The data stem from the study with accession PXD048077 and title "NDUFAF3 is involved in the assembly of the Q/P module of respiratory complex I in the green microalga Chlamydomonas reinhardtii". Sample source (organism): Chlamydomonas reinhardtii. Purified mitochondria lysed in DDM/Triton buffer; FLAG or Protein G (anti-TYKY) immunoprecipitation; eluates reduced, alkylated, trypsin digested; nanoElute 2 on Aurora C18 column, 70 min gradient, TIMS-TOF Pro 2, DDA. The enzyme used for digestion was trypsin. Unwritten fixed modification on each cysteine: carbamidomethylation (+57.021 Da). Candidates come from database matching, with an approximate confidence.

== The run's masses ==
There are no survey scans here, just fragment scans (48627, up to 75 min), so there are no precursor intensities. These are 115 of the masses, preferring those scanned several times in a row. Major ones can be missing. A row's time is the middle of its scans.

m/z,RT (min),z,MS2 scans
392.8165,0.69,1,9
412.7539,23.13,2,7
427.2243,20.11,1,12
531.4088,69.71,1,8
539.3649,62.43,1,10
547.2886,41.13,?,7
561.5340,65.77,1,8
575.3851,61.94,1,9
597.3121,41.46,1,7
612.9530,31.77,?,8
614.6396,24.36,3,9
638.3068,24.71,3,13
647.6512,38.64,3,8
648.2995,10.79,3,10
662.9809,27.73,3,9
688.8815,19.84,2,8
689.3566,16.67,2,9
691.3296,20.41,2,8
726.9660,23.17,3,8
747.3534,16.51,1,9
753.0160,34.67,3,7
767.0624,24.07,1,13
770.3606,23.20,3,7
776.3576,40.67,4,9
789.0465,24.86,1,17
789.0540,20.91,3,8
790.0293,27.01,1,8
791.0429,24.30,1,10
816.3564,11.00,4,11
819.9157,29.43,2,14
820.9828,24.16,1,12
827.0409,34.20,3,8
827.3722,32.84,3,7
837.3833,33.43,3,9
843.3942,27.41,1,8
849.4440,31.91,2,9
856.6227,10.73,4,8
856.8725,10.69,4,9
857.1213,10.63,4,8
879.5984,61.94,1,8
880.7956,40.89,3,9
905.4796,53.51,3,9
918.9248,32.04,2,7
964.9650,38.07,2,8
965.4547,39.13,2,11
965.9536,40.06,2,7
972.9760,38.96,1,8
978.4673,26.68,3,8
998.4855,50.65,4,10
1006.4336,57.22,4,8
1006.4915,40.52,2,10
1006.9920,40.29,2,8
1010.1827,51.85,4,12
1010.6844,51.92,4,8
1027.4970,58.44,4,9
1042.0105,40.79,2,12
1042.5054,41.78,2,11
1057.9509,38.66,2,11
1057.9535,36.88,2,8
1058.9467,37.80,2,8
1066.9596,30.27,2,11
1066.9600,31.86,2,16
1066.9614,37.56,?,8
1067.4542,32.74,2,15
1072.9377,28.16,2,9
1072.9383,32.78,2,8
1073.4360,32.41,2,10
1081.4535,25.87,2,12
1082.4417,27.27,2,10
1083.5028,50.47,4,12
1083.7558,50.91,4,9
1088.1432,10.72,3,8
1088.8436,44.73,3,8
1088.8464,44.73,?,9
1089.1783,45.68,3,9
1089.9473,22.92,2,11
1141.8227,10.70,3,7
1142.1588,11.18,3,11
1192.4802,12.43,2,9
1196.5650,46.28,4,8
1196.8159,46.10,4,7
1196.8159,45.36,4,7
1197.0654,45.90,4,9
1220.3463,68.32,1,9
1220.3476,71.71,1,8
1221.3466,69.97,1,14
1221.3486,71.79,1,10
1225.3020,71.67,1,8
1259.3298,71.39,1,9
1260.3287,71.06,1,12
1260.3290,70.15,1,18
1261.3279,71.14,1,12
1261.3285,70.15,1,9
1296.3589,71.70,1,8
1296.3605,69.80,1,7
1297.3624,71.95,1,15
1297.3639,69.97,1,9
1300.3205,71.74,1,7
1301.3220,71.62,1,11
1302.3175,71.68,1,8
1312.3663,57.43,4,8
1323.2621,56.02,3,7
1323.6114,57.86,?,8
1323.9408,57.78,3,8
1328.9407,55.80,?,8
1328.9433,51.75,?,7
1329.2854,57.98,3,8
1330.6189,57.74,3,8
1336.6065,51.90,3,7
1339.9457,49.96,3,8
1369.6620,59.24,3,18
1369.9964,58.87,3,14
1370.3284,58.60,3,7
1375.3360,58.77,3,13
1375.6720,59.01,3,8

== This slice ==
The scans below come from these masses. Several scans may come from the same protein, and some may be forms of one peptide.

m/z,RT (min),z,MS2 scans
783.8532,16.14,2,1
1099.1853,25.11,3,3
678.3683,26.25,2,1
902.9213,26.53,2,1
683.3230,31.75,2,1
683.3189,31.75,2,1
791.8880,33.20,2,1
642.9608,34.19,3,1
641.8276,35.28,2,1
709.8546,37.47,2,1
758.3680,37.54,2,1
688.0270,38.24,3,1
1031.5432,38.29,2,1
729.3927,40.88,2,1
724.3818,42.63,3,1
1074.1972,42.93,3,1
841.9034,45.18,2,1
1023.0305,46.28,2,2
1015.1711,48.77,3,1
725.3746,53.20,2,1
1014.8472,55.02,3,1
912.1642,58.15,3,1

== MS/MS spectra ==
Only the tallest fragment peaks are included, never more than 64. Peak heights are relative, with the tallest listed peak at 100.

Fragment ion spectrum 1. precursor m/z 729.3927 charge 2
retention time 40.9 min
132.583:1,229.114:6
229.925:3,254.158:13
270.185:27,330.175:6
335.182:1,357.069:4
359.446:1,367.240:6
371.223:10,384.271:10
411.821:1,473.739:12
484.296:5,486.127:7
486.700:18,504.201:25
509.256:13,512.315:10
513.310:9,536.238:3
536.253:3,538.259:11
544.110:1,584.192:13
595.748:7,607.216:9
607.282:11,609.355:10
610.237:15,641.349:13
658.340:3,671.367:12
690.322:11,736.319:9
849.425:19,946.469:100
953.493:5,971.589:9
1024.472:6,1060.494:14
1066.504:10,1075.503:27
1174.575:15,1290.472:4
Labelled peaks: 536.253 y4; 607.282 y5; 736.319 y6; 849.425 y7; 946.469 y8; 473.739 y8++; 1075.503 y9; 538.259 y9++; 1174.575 y10; 512.315 b5; 609.355 b6
Best candidate: LGIVEPIEATMER
Estimated probability: 99%
Protein: Uncharacterized protein (CHLRE_05g243801v5, A0A2K3DSB2)

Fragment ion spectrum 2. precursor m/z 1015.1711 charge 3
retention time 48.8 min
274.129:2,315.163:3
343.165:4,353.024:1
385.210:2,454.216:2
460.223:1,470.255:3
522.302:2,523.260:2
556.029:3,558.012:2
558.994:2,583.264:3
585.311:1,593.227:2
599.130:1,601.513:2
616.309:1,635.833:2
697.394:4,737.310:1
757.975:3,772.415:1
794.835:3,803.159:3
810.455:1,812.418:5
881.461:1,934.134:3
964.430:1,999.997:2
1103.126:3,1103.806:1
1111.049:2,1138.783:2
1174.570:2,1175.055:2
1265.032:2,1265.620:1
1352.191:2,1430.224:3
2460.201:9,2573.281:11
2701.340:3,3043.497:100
Labelled peaks: 2573.281 y23; 2701.340 y25; 343.165 b4; 697.394 b8; 812.418 b9; 2460.201 b23; 3043.497 precursor
Best candidate: AN[+0.9840]GVGAILDYAEEEDLLTACKQPAPPATK
Estimated probability: 40%
Protein: Proline dehydrogenase (CHLRE_01g036850v5, A0A2K3E796), if the peptide is right

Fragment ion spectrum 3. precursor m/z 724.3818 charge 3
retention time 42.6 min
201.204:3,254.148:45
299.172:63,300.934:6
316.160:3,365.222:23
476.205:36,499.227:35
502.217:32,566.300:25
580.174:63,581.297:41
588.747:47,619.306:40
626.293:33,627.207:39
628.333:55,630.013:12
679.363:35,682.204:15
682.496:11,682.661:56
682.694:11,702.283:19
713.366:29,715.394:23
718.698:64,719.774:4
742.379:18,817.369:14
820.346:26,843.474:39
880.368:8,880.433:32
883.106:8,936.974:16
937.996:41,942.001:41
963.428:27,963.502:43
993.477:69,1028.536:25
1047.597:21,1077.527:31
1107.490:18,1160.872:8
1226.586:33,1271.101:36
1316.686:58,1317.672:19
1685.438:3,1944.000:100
Labelled peaks: 880.368 y7; 993.477 y8; 1316.686 y11; 715.394 y12++; 880.433 y15++; 936.974 y16++; 1944.000 y17; 299.172 b3; 742.379 b7; 963.502 y17-H2O++; 1047.597 b10-H2O; 718.698 precursor-NH3+++
Best candidate: VQALNTDIPIILACCKADR
Estimated probability: 90%
Protein: EF-hand domain-containing protein (CHLRE_08g375200v5, A0A2K3DHN4)

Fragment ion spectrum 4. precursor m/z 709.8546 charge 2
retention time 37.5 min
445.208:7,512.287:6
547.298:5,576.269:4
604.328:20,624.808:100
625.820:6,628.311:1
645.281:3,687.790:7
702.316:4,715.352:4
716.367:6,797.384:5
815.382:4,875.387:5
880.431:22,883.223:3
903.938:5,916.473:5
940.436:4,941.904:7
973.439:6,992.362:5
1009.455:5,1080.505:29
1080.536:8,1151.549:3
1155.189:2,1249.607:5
Labelled peaks: 547.298 y4; 604.328 y5; 880.431 y7; 1009.455 y8; 1080.505 y9; 1151.549 y10; 576.269 y10++; 624.808 y11++; 815.382 b8; 715.352 y6-H2O; 797.384 b8-H2O
Best candidate: GIPAAEFEGPFQR
Estimated probability: 99%
Protein: Lon N-terminal domain-containing protein (CHLRE_09g397300v5, A0A2K3DD31)

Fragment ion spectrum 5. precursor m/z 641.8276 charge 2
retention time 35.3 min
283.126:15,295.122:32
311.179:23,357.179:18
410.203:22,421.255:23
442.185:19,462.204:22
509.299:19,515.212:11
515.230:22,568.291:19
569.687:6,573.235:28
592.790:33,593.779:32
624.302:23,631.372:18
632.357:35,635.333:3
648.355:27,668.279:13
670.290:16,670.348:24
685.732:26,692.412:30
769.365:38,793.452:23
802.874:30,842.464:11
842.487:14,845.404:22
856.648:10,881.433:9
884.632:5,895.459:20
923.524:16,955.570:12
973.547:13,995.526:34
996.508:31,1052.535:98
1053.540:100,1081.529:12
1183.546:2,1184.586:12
Labelled peaks: 421.255 y3; 692.412 y6; 793.452 y7; 995.526 y9; 1052.535 y10; 573.235 b6-H2O; 1053.540 y10 M+1
Best candidate: VMGDSTALSFVR
Estimated probability: 90%
Protein: Proline dehydrogenase (CHLRE_01g036850v5, A0A2K3E796)

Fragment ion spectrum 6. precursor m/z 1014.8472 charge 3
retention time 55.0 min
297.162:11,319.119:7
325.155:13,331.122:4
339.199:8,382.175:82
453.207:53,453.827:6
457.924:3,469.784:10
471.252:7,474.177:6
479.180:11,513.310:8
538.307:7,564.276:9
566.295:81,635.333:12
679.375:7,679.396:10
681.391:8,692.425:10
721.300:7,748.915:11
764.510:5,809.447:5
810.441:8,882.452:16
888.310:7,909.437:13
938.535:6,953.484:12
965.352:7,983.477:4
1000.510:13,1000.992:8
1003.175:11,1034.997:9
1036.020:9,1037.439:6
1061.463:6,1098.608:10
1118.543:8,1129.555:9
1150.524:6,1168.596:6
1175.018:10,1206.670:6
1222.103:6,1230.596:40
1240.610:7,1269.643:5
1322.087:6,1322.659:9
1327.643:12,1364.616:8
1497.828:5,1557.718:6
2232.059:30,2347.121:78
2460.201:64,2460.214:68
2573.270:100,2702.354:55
Labelled peaks: 513.310 y5; 681.391 y7; 809.447 y8; 1168.596 y11; 1269.643 y12; 635.333 y12++; 1034.997 y19++; 2232.059 y20; 2347.121 y21; 2460.201 y22; 1230.596 y22++; 2573.270 y23; 1322.659 y24++; 1222.103 y22-NH3++; 325.155 b4-NH3; 382.175 b5-NH3; 453.207 b6-NH3; 566.295 b7-NH3; 679.375 b8-NH3
Best candidate: ANGVGAILDYAEEEDLLTACKQPAPPATK
Estimated probability: 90%
Protein: Proline dehydrogenase (CHLRE_01g036850v5, A0A2K3E796)

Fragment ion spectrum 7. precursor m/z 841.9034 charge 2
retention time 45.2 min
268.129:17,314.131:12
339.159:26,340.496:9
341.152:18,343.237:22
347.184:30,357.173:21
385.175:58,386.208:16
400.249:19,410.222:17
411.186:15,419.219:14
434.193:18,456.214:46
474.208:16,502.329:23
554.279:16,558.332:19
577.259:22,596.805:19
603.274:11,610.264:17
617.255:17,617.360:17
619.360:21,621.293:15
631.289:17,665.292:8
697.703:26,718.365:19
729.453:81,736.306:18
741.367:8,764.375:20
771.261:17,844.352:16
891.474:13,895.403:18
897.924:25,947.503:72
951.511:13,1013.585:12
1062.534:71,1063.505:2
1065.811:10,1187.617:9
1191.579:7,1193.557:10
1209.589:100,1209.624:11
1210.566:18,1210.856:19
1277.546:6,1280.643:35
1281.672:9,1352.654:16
Labelled peaks: 502.329 y4; 617.360 y5; 947.503 y8; 1062.534 y9; 1209.589 y10; 1280.643 y11; 621.293 b6; 736.306 b7; 1191.579 y10-H2O; 314.131 b3-H2O; 385.175 b4-H2O; 456.214 b5-H2O; 603.274 b6-H2O
Best candidate: ETTAAFDGCLDTLLR
Estimated probability: 90%
Protein: Proline dehydrogenase (CHLRE_01g036850v5, A0A2K3E796)

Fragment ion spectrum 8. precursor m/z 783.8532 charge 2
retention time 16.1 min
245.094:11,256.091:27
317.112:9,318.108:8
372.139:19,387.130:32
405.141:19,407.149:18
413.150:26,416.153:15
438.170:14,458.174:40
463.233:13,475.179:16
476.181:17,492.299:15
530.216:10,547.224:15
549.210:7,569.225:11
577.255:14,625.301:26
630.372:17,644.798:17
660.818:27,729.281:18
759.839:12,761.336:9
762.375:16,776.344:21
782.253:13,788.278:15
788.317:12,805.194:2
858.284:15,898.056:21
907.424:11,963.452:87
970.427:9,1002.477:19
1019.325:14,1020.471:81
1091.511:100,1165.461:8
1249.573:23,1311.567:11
Labelled peaks: 762.375 y8; 963.452 y11; 1020.471 y12; 1091.511 y13; 1249.573 y15; 625.301 y15++; 660.818 y16++; 318.108 b3; 405.141 b4; 476.181 b5; 547.224 b6; 1165.461 b14; 1002.477 y12-H2O; 387.130 b4-H2O; 458.174 b5-H2O; 317.112 int(GGSD)
Best candidate: DMASAAGGGSDSASGLGR
Estimated probability: 90%
Protein: Lon N-terminal domain-containing protein (CHLRE_09g397300v5, A0A2K3DD31)

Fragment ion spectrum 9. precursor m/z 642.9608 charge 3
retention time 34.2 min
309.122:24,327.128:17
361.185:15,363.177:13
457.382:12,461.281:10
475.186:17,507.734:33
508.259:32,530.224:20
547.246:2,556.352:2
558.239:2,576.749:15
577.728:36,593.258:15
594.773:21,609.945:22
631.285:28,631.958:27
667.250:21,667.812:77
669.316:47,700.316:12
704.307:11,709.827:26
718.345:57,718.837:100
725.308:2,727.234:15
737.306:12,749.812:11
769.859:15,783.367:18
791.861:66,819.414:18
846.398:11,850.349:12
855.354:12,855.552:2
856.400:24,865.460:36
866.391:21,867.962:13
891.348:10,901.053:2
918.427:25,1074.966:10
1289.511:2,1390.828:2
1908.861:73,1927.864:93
Labelled peaks: 361.185 y3; 508.259 y4; 667.812 y11++; 718.345 y12++; 791.861 y13++; 593.258 b5; 855.354 b7; 709.827 y12-NH3++; 783.367 y13-NH3++; 327.128 b3-H2O; 475.186 b4-NH3; 1289.511 b11-NH3
Best candidate: ESQFTFDDHQAIFEGR
Estimated probability: 90%
Protein: Proline dehydrogenase (CHLRE_01g036850v5, A0A2K3E796)

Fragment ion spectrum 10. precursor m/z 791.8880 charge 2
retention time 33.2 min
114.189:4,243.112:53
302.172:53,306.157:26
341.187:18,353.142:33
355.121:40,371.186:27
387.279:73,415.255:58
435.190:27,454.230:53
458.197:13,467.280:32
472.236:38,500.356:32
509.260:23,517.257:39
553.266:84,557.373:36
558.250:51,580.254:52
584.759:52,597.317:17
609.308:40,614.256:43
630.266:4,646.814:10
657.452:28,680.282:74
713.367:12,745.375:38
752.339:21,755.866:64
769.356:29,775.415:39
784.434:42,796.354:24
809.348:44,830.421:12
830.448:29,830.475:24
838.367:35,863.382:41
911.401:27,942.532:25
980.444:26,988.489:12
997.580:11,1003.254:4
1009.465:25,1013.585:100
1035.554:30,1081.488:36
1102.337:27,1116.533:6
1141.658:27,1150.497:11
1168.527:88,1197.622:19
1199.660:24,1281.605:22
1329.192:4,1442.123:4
Labelled peaks: 609.308 y5; 838.367 y7; 980.444 y9; 1081.488 y10; 1168.527 y11; 584.759 y11++; 1281.605 y12; 302.172 b3; 415.255 b4; 1150.497 y11-H2O
Best candidate: TSLISTAANDTFDAR
Estimated probability: 80%
Protein: EF-hand domain-containing protein (CHLRE_08g375200v5, A0A2K3DHN4), if the peptide is right

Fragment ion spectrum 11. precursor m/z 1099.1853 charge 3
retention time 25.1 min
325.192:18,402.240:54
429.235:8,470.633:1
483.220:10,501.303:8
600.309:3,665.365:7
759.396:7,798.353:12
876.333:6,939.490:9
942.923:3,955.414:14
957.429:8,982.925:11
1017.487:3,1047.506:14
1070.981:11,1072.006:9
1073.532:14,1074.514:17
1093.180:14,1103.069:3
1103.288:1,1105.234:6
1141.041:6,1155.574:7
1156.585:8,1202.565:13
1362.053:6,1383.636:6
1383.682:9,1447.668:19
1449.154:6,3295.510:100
Labelled peaks: 402.240 y4; 501.303 y5; 759.396 y7; 1073.532 y10; 1202.565 y11; 1070.981 y20++; 939.490 b11; 1155.574 b13; 1383.682 b15; 1047.506 b22++; 1447.668 b29++; 1093.180 precursor-H2O+++; 1156.585 b13 M+1
Best candidate: GAATKPDVAGASEPMPQDAAVEEGEQEEVPSAK
Estimated probability: 90%
Protein: Lon N-terminal domain-containing protein (CHLRE_09g397300v5, A0A2K3DD31)

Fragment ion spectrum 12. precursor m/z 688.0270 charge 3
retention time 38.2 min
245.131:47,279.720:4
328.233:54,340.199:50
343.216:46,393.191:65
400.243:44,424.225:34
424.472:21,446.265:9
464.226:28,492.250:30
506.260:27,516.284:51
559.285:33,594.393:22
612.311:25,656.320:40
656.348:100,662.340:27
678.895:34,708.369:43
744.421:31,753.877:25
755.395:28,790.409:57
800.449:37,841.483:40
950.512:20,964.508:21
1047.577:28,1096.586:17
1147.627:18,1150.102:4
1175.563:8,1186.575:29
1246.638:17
Labelled peaks: 559.285 y5; 656.348 y6; 755.395 y7; 1175.563 y11; 1246.638 y12; 753.877 y14++
Best candidate: QALTAAFLAPDAHVPDTPAR
Estimated probability: 90%
Protein: EF-hand domain-containing protein (CHLRE_08g375200v5, A0A2K3DHN4)

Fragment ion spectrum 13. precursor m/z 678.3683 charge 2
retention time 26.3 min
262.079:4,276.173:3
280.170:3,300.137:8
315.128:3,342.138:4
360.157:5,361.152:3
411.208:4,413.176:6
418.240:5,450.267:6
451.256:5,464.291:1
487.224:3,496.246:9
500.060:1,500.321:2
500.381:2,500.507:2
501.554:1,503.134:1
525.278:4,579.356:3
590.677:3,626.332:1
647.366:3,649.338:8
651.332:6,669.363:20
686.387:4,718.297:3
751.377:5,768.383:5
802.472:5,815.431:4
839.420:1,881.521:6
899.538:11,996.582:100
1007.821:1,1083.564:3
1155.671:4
Labelled peaks: 418.240 y4; 802.472 y8; 899.538 y9; 450.267 y9++; 996.582 y10; 360.157 b4; 768.383 b8; 839.420 b9; 881.521 y9-H2O; 342.138 b4-H2O; 649.338 b7-H2O; 751.377 b8-NH3; 669.363 precursor-H2O++
Best candidate: NSGTPPLTAVGSVR
Estimated probability: 90%
Protein: EF-hand domain-containing protein (CHLRE_08g375200v5, A0A2K3DHN4)

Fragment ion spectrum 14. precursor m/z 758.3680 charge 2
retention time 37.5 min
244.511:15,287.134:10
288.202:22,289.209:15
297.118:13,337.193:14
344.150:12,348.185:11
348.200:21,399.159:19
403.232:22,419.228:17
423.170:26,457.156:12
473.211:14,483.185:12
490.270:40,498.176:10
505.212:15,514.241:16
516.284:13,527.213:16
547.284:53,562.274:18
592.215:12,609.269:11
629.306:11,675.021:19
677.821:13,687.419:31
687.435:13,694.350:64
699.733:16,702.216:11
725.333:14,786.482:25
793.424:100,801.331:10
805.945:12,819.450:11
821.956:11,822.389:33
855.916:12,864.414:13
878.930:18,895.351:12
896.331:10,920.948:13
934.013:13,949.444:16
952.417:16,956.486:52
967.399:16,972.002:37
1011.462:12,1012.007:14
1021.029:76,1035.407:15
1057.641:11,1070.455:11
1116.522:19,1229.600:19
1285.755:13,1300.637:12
Labelled peaks: 348.185 y4; 419.228 y5; 490.270 y6; 547.284 y7; 694.350 y8; 793.424 y9; 956.486 y10; 1116.522 y11; 1229.600 y12; 1300.637 y13; 287.134 b3; 822.389 b7; 952.417 b8-NH3; 423.170 int(CYV)
Best candidate: NTALCYVFGAAGSGK
Estimated probability: 99%
Protein: EF-hand domain-containing protein (CHLRE_08g375200v5, A0A2K3DHN4)

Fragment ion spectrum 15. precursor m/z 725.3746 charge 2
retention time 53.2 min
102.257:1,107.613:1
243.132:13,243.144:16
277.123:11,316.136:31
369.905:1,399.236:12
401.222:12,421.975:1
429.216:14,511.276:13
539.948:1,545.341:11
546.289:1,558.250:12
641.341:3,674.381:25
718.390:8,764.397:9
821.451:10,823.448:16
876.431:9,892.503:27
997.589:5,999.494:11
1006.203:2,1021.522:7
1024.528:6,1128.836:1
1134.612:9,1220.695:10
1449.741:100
Labelled peaks: 545.341 y4; 674.381 y5; 821.451 y6; 892.503 y7; 1021.522 y8; 511.276 y8++; 1134.612 y9; 641.341 y10++; 429.216 b4; 558.250 b5; 1449.741 precursor; 399.236 int(ERI)
Best candidate: [-17.0265]-QGFLEAFERIEK
Estimated probability: 99%
Protein: Proline dehydrogenase (CHLRE_01g036850v5, A0A2K3E796)

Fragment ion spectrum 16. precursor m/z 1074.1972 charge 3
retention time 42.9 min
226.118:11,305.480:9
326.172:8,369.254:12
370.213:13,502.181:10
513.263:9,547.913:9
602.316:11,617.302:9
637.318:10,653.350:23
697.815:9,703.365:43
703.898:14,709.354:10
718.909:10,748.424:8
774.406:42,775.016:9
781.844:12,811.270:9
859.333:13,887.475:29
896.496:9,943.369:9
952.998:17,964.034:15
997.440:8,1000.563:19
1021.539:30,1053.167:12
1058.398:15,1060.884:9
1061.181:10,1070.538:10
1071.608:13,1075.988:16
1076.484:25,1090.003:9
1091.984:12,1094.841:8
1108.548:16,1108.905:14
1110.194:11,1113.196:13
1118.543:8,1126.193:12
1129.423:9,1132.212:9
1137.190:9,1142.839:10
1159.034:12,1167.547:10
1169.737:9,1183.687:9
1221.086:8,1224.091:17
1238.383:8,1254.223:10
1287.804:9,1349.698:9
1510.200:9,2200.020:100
Labelled peaks: 703.365 y7; 774.406 y8; 887.475 y9; 1000.563 y10; 1071.608 y11; 2200.020 y23; 1221.086 y25++; 370.213 b3; 1021.539 b9; 1091.984 y23-NH3++
Best candidate: QLQPGQQLQPGSGGVDEDEDAALLAADVAEAK
Estimated probability: 90%
Protein: Lon N-terminal domain-containing protein (CHLRE_09g397300v5, A0A2K3DD31)

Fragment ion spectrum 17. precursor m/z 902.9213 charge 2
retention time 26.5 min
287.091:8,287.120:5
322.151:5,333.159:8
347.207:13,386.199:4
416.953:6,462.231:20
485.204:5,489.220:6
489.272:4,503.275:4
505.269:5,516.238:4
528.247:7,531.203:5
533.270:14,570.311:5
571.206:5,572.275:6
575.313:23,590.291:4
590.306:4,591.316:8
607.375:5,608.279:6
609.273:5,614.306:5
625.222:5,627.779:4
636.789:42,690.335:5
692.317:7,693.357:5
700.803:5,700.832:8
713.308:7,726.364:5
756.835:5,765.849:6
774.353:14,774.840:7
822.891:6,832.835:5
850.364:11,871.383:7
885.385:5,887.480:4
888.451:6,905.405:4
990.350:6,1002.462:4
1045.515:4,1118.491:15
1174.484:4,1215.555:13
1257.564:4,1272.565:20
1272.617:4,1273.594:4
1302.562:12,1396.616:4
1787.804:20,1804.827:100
Labelled peaks: 347.207 y3; 462.231 y4; 575.313 y5; 690.335 y6; 850.364 y7; 1118.491 y10; 1215.555 y11; 608.279 y11++; 1272.565 y12; 636.789 y12++; 700.803 y13++; 774.353 y14++; 533.270 b5; 590.291 b6; 627.779 y12-H2O++; 765.849 y14-NH3++; 516.238 b5-NH3; 572.275 b6-H2O; 726.364 b8-H2O; 1804.827 precursor; 333.159 int(FQG)
Best candidate: TGVFQGPGPNCDIDTAR
Estimated probability: 99%
Protein: Uncharacterized protein (CHLRE_01g013250v5, A0A2K3E5K6)

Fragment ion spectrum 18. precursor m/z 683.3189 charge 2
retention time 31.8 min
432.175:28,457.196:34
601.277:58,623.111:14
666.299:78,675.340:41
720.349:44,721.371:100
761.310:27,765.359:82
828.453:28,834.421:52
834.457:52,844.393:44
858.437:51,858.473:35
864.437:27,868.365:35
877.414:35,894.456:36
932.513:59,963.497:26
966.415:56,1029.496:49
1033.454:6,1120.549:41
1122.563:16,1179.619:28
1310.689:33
Labelled peaks: 666.299 y5; 765.359 y6; 864.437 y7; 963.497 y8; 601.277 b6
Best candidate: ESDAVVVCFDPK
Estimated probability: 90%
Protein: EF-hand domain-containing protein (CHLRE_08g375200v5, A0A2K3DHN4)

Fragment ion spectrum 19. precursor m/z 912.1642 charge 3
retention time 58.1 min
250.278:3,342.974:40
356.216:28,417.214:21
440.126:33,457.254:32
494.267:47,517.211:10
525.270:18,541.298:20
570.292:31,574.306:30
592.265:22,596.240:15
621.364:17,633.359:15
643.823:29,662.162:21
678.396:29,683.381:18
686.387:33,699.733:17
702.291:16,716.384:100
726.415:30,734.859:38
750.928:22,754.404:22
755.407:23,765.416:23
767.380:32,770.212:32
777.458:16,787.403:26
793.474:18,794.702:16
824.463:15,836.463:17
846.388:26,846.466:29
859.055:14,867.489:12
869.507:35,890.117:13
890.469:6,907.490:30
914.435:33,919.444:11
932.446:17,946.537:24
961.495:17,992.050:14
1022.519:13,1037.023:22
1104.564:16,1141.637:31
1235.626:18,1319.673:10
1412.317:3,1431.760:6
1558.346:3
Labelled peaks: 494.267 y4; 678.396 y6; 765.416 y7; 836.463 y8; 907.490 y9; 1022.519 y10; 1235.626 y13; 1431.760 y15; 716.384 y15++; 570.292 b7; 683.381 b8; 754.404 b9; 867.489 b10; 890.469 y9-NH3; 946.537 b11-H2O; 726.415 a9; 633.359 int(PEPLPV)
Best candidate: VAAAAADLALPEPLPVAAADAASLAGVYR
Estimated probability: 90%
Protein: EF-hand domain-containing protein (CHLRE_08g375200v5, A0A2K3DHN4)

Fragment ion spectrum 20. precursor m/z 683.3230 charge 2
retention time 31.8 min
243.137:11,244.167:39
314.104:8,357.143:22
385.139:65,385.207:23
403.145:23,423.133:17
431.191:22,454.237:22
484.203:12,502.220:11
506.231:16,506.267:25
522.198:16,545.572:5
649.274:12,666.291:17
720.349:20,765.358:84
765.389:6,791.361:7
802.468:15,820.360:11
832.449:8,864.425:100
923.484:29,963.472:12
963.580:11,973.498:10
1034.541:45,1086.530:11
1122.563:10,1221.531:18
The same precursor as scan 18 and at about the same time. The peaks in common include that scan's y5, y6 and y7.
Labelled peaks: 244.167 y2; 506.267 y4; 666.291 y5; 765.358 y6; 864.425 y7; 1034.541 y9; 403.145 b4; 502.220 b5; 649.274 y5-NH3; 314.104 b3-H2O; 385.139 b4-H2O; 484.203 b5-H2O; 385.207 int(DAVV); 423.133 int(CFD)
Best candidate: ESDAVVVCFDPK
Estimated probability: 99%
Protein: EF-hand domain-containing protein (CHLRE_08g375200v5, A0A2K3DHN4)

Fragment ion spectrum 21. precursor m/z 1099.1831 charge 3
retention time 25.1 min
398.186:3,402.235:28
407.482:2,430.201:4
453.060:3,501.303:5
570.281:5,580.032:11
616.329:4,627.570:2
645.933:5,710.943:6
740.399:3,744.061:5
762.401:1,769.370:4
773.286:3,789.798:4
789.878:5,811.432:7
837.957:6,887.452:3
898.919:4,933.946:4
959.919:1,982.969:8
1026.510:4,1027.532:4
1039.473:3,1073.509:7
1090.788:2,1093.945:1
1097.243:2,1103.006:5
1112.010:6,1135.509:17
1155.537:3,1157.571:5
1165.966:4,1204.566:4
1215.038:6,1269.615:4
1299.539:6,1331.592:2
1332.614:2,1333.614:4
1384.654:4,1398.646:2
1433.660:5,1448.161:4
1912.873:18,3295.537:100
The same precursor as scan 11 and at about the same time. The peaks in common include that scan's y4, y5 and y10.
Labelled peaks: 402.235 y4; 501.303 y5; 887.452 y8; 1073.509 y10; 1331.592 y12; 1912.873 y18; 1135.509 y21++; 740.399 b8; 811.432 b9; 1026.510 b12; 982.969 b21++; 1112.010 b23++; 1333.614 b27++; 1103.006 b23-H2O++; 3295.537 precursor
Best candidate: GAATKPDVAGASEPMPQDAAVEEGEQEEVPSAK
Estimated probability: 90%
Protein: Lon N-terminal domain-containing protein (CHLRE_09g397300v5, A0A2K3DD31)

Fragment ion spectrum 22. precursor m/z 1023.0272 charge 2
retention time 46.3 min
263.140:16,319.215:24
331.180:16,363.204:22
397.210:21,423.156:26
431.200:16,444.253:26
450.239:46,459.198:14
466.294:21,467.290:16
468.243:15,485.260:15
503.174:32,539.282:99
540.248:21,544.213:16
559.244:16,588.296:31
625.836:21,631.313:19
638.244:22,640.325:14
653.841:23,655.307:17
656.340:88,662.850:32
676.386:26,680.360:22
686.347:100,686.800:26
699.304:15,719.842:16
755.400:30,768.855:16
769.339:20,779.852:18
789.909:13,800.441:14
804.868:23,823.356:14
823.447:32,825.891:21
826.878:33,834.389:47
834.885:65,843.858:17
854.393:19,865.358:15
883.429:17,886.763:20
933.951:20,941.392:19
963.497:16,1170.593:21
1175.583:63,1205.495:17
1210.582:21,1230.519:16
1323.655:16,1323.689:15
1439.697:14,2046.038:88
Compared with scan 12, this peptide measures about 17.02 Da lighter. The peaks in common include that scan's y6, y7 and y11.
Labelled peaks: 444.253 y4; 656.340 y6; 755.400 y7; 963.497 y9; 1175.583 y11; 588.296 y11++; 680.360 y13++; 397.210 b4; 468.243 b5; 539.282 b6; 686.347 b7; 450.239 b5-H2O
Best candidate: [-17.0265]-QALTAAFLAPDAHVPDTPAR
Estimated probability: 90%
Protein: EF-hand domain-containing protein (CHLRE_08g375200v5, A0A2K3DHN4)

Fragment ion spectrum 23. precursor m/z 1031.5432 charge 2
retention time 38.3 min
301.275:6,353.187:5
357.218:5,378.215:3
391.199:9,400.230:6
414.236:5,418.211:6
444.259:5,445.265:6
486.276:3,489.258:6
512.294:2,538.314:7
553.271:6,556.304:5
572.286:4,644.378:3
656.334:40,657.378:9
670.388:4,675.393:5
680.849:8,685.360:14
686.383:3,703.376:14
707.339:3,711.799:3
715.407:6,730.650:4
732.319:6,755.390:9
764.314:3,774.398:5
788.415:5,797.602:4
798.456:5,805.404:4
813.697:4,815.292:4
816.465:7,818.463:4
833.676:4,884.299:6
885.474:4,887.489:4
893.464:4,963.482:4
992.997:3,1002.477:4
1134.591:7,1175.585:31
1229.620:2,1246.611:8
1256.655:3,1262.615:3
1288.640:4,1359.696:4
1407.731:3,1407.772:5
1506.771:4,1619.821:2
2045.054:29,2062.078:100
The same neutral mass as scan 12, at another charge and at about the same time. The peaks in common include that scan's y6, y7, y11 and y12.
Labelled peaks: 444.259 y4; 656.334 y6; 755.390 y7; 963.482 y9; 1175.585 y11; 1246.611 y12; 1359.696 y13; 1506.771 y14; 414.236 b4; 556.304 b6; 703.376 b7; 816.465 b8; 887.489 b9; 685.360 b7-H2O; 798.456 b8-H2O; 2062.078 precursor; 391.199 int(TAAF)
Best candidate: QALTAAFLAPDAHVPDTPAR
Estimated probability: 90%
Protein: EF-hand domain-containing protein (CHLRE_08g375200v5, A0A2K3DHN4)

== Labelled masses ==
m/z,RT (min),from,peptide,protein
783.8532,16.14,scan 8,DMASAAGGGSDSASGLGR,Lon N-terminal domain-containing protein (A0A2K3DD31)
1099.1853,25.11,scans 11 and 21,GAATKPDVAGASEPMPQDAAVEEGEQEEVPSAK,Lon N-terminal domain-containing protein (A0A2K3DD31)
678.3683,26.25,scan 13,NSGTPPLTAVGSVR,EF-hand domain-containing protein (A0A2K3DHN4)
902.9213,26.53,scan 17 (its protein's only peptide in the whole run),TGVFQGPGPNCDIDTAR,Uncharacterized protein (A0A2K3E5K6) (rests on one peptide)
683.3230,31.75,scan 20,ESDAVVVCFDPK,EF-hand domain-containing protein (A0A2K3DHN4)
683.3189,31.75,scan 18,ESDAVVVCFDPK,EF-hand domain-containing protein (A0A2K3DHN4)
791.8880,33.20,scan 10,TSLISTAANDTFDAR (uncertain),"EF-hand domain-containing protein (A0A2K3DHN4), if the peptide is right"
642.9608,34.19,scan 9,ESQFTFDDHQAIFEGR,Proline dehydrogenase (A0A2K3E796)
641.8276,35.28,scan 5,VMGDSTALSFVR,Proline dehydrogenase (A0A2K3E796)
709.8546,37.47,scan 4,GIPAAEFEGPFQR,Lon N-terminal domain-containing protein (A0A2K3DD31)
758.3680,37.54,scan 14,NTALCYVFGAAGSGK,EF-hand domain-containing protein (A0A2K3DHN4)
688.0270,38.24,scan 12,QALTAAFLAPDAHVPDTPAR,EF-hand domain-containing protein (A0A2K3DHN4)
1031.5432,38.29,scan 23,QALTAAFLAPDAHVPDTPAR,EF-hand domain-containing protein (A0A2K3DHN4)
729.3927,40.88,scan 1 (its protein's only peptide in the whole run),LGIVEPIEATMER,Uncharacterized protein (A0A2K3DSB2) (rests on one peptide)
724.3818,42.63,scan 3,VQALNTDIPIILACCKADR,EF-hand domain-containing protein (A0A2K3DHN4)
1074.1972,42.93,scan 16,QLQPGQQLQPGSGGVDEDEDAALLAADVAEAK,Lon N-terminal domain-containing protein (A0A2K3DD31)
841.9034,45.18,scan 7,ETTAAFDGCLDTLLR,Proline dehydrogenase (A0A2K3E796)
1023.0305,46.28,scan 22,[-17.0265]-QALTAAFLAPDAHVPDTPAR,EF-hand domain-containing protein (A0A2K3DHN4)
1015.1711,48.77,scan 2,AN[+0.9840]GVGAILDYAEEEDLLTACKQPAPPATK (only a guess),"Proline dehydrogenase (A0A2K3E796), if the peptide is right"
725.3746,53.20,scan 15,[-17.0265]-QGFLEAFERIEK,Proline dehydrogenase (A0A2K3E796)
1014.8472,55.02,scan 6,ANGVGAILDYAEEEDLLTACKQPAPPATK,Proline dehydrogenase (A0A2K3E796)
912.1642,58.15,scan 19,VAAAAADLALPEPLPVAAADAASLAGVYR,EF-hand domain-containing protein (A0A2K3DHN4)

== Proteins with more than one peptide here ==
- Scans 3, 12, 13, 14, 18, 19, 20, 22 and 23: 6 peptides of EF-hand domain-containing protein (CHLRE_08g375200v5, A0A2K3DHN4). These scans cover residues 76-87, 103-121, 422-436, 482-495 and 675-723 of its 828 residues. Scan 10 may belong here too.
- Scans 4, 8, 11, 16 and 21: 4 peptides of Lon N-terminal domain-containing protein (CHLRE_09g397300v5, A0A2K3DD31). These scans cover residues 321-338, 384-396, 649-681 and 878-909 of its 992 residues.
- Scans 5, 6, 7, 9 and 15: 5 peptides of Proline dehydrogenase (CHLRE_01g036850v5, A0A2K3E796). These scans cover residues 43-58, 92-103, 128-156, 262-273 and 464-478 of its 601 residues. Scan 2 may belong here too.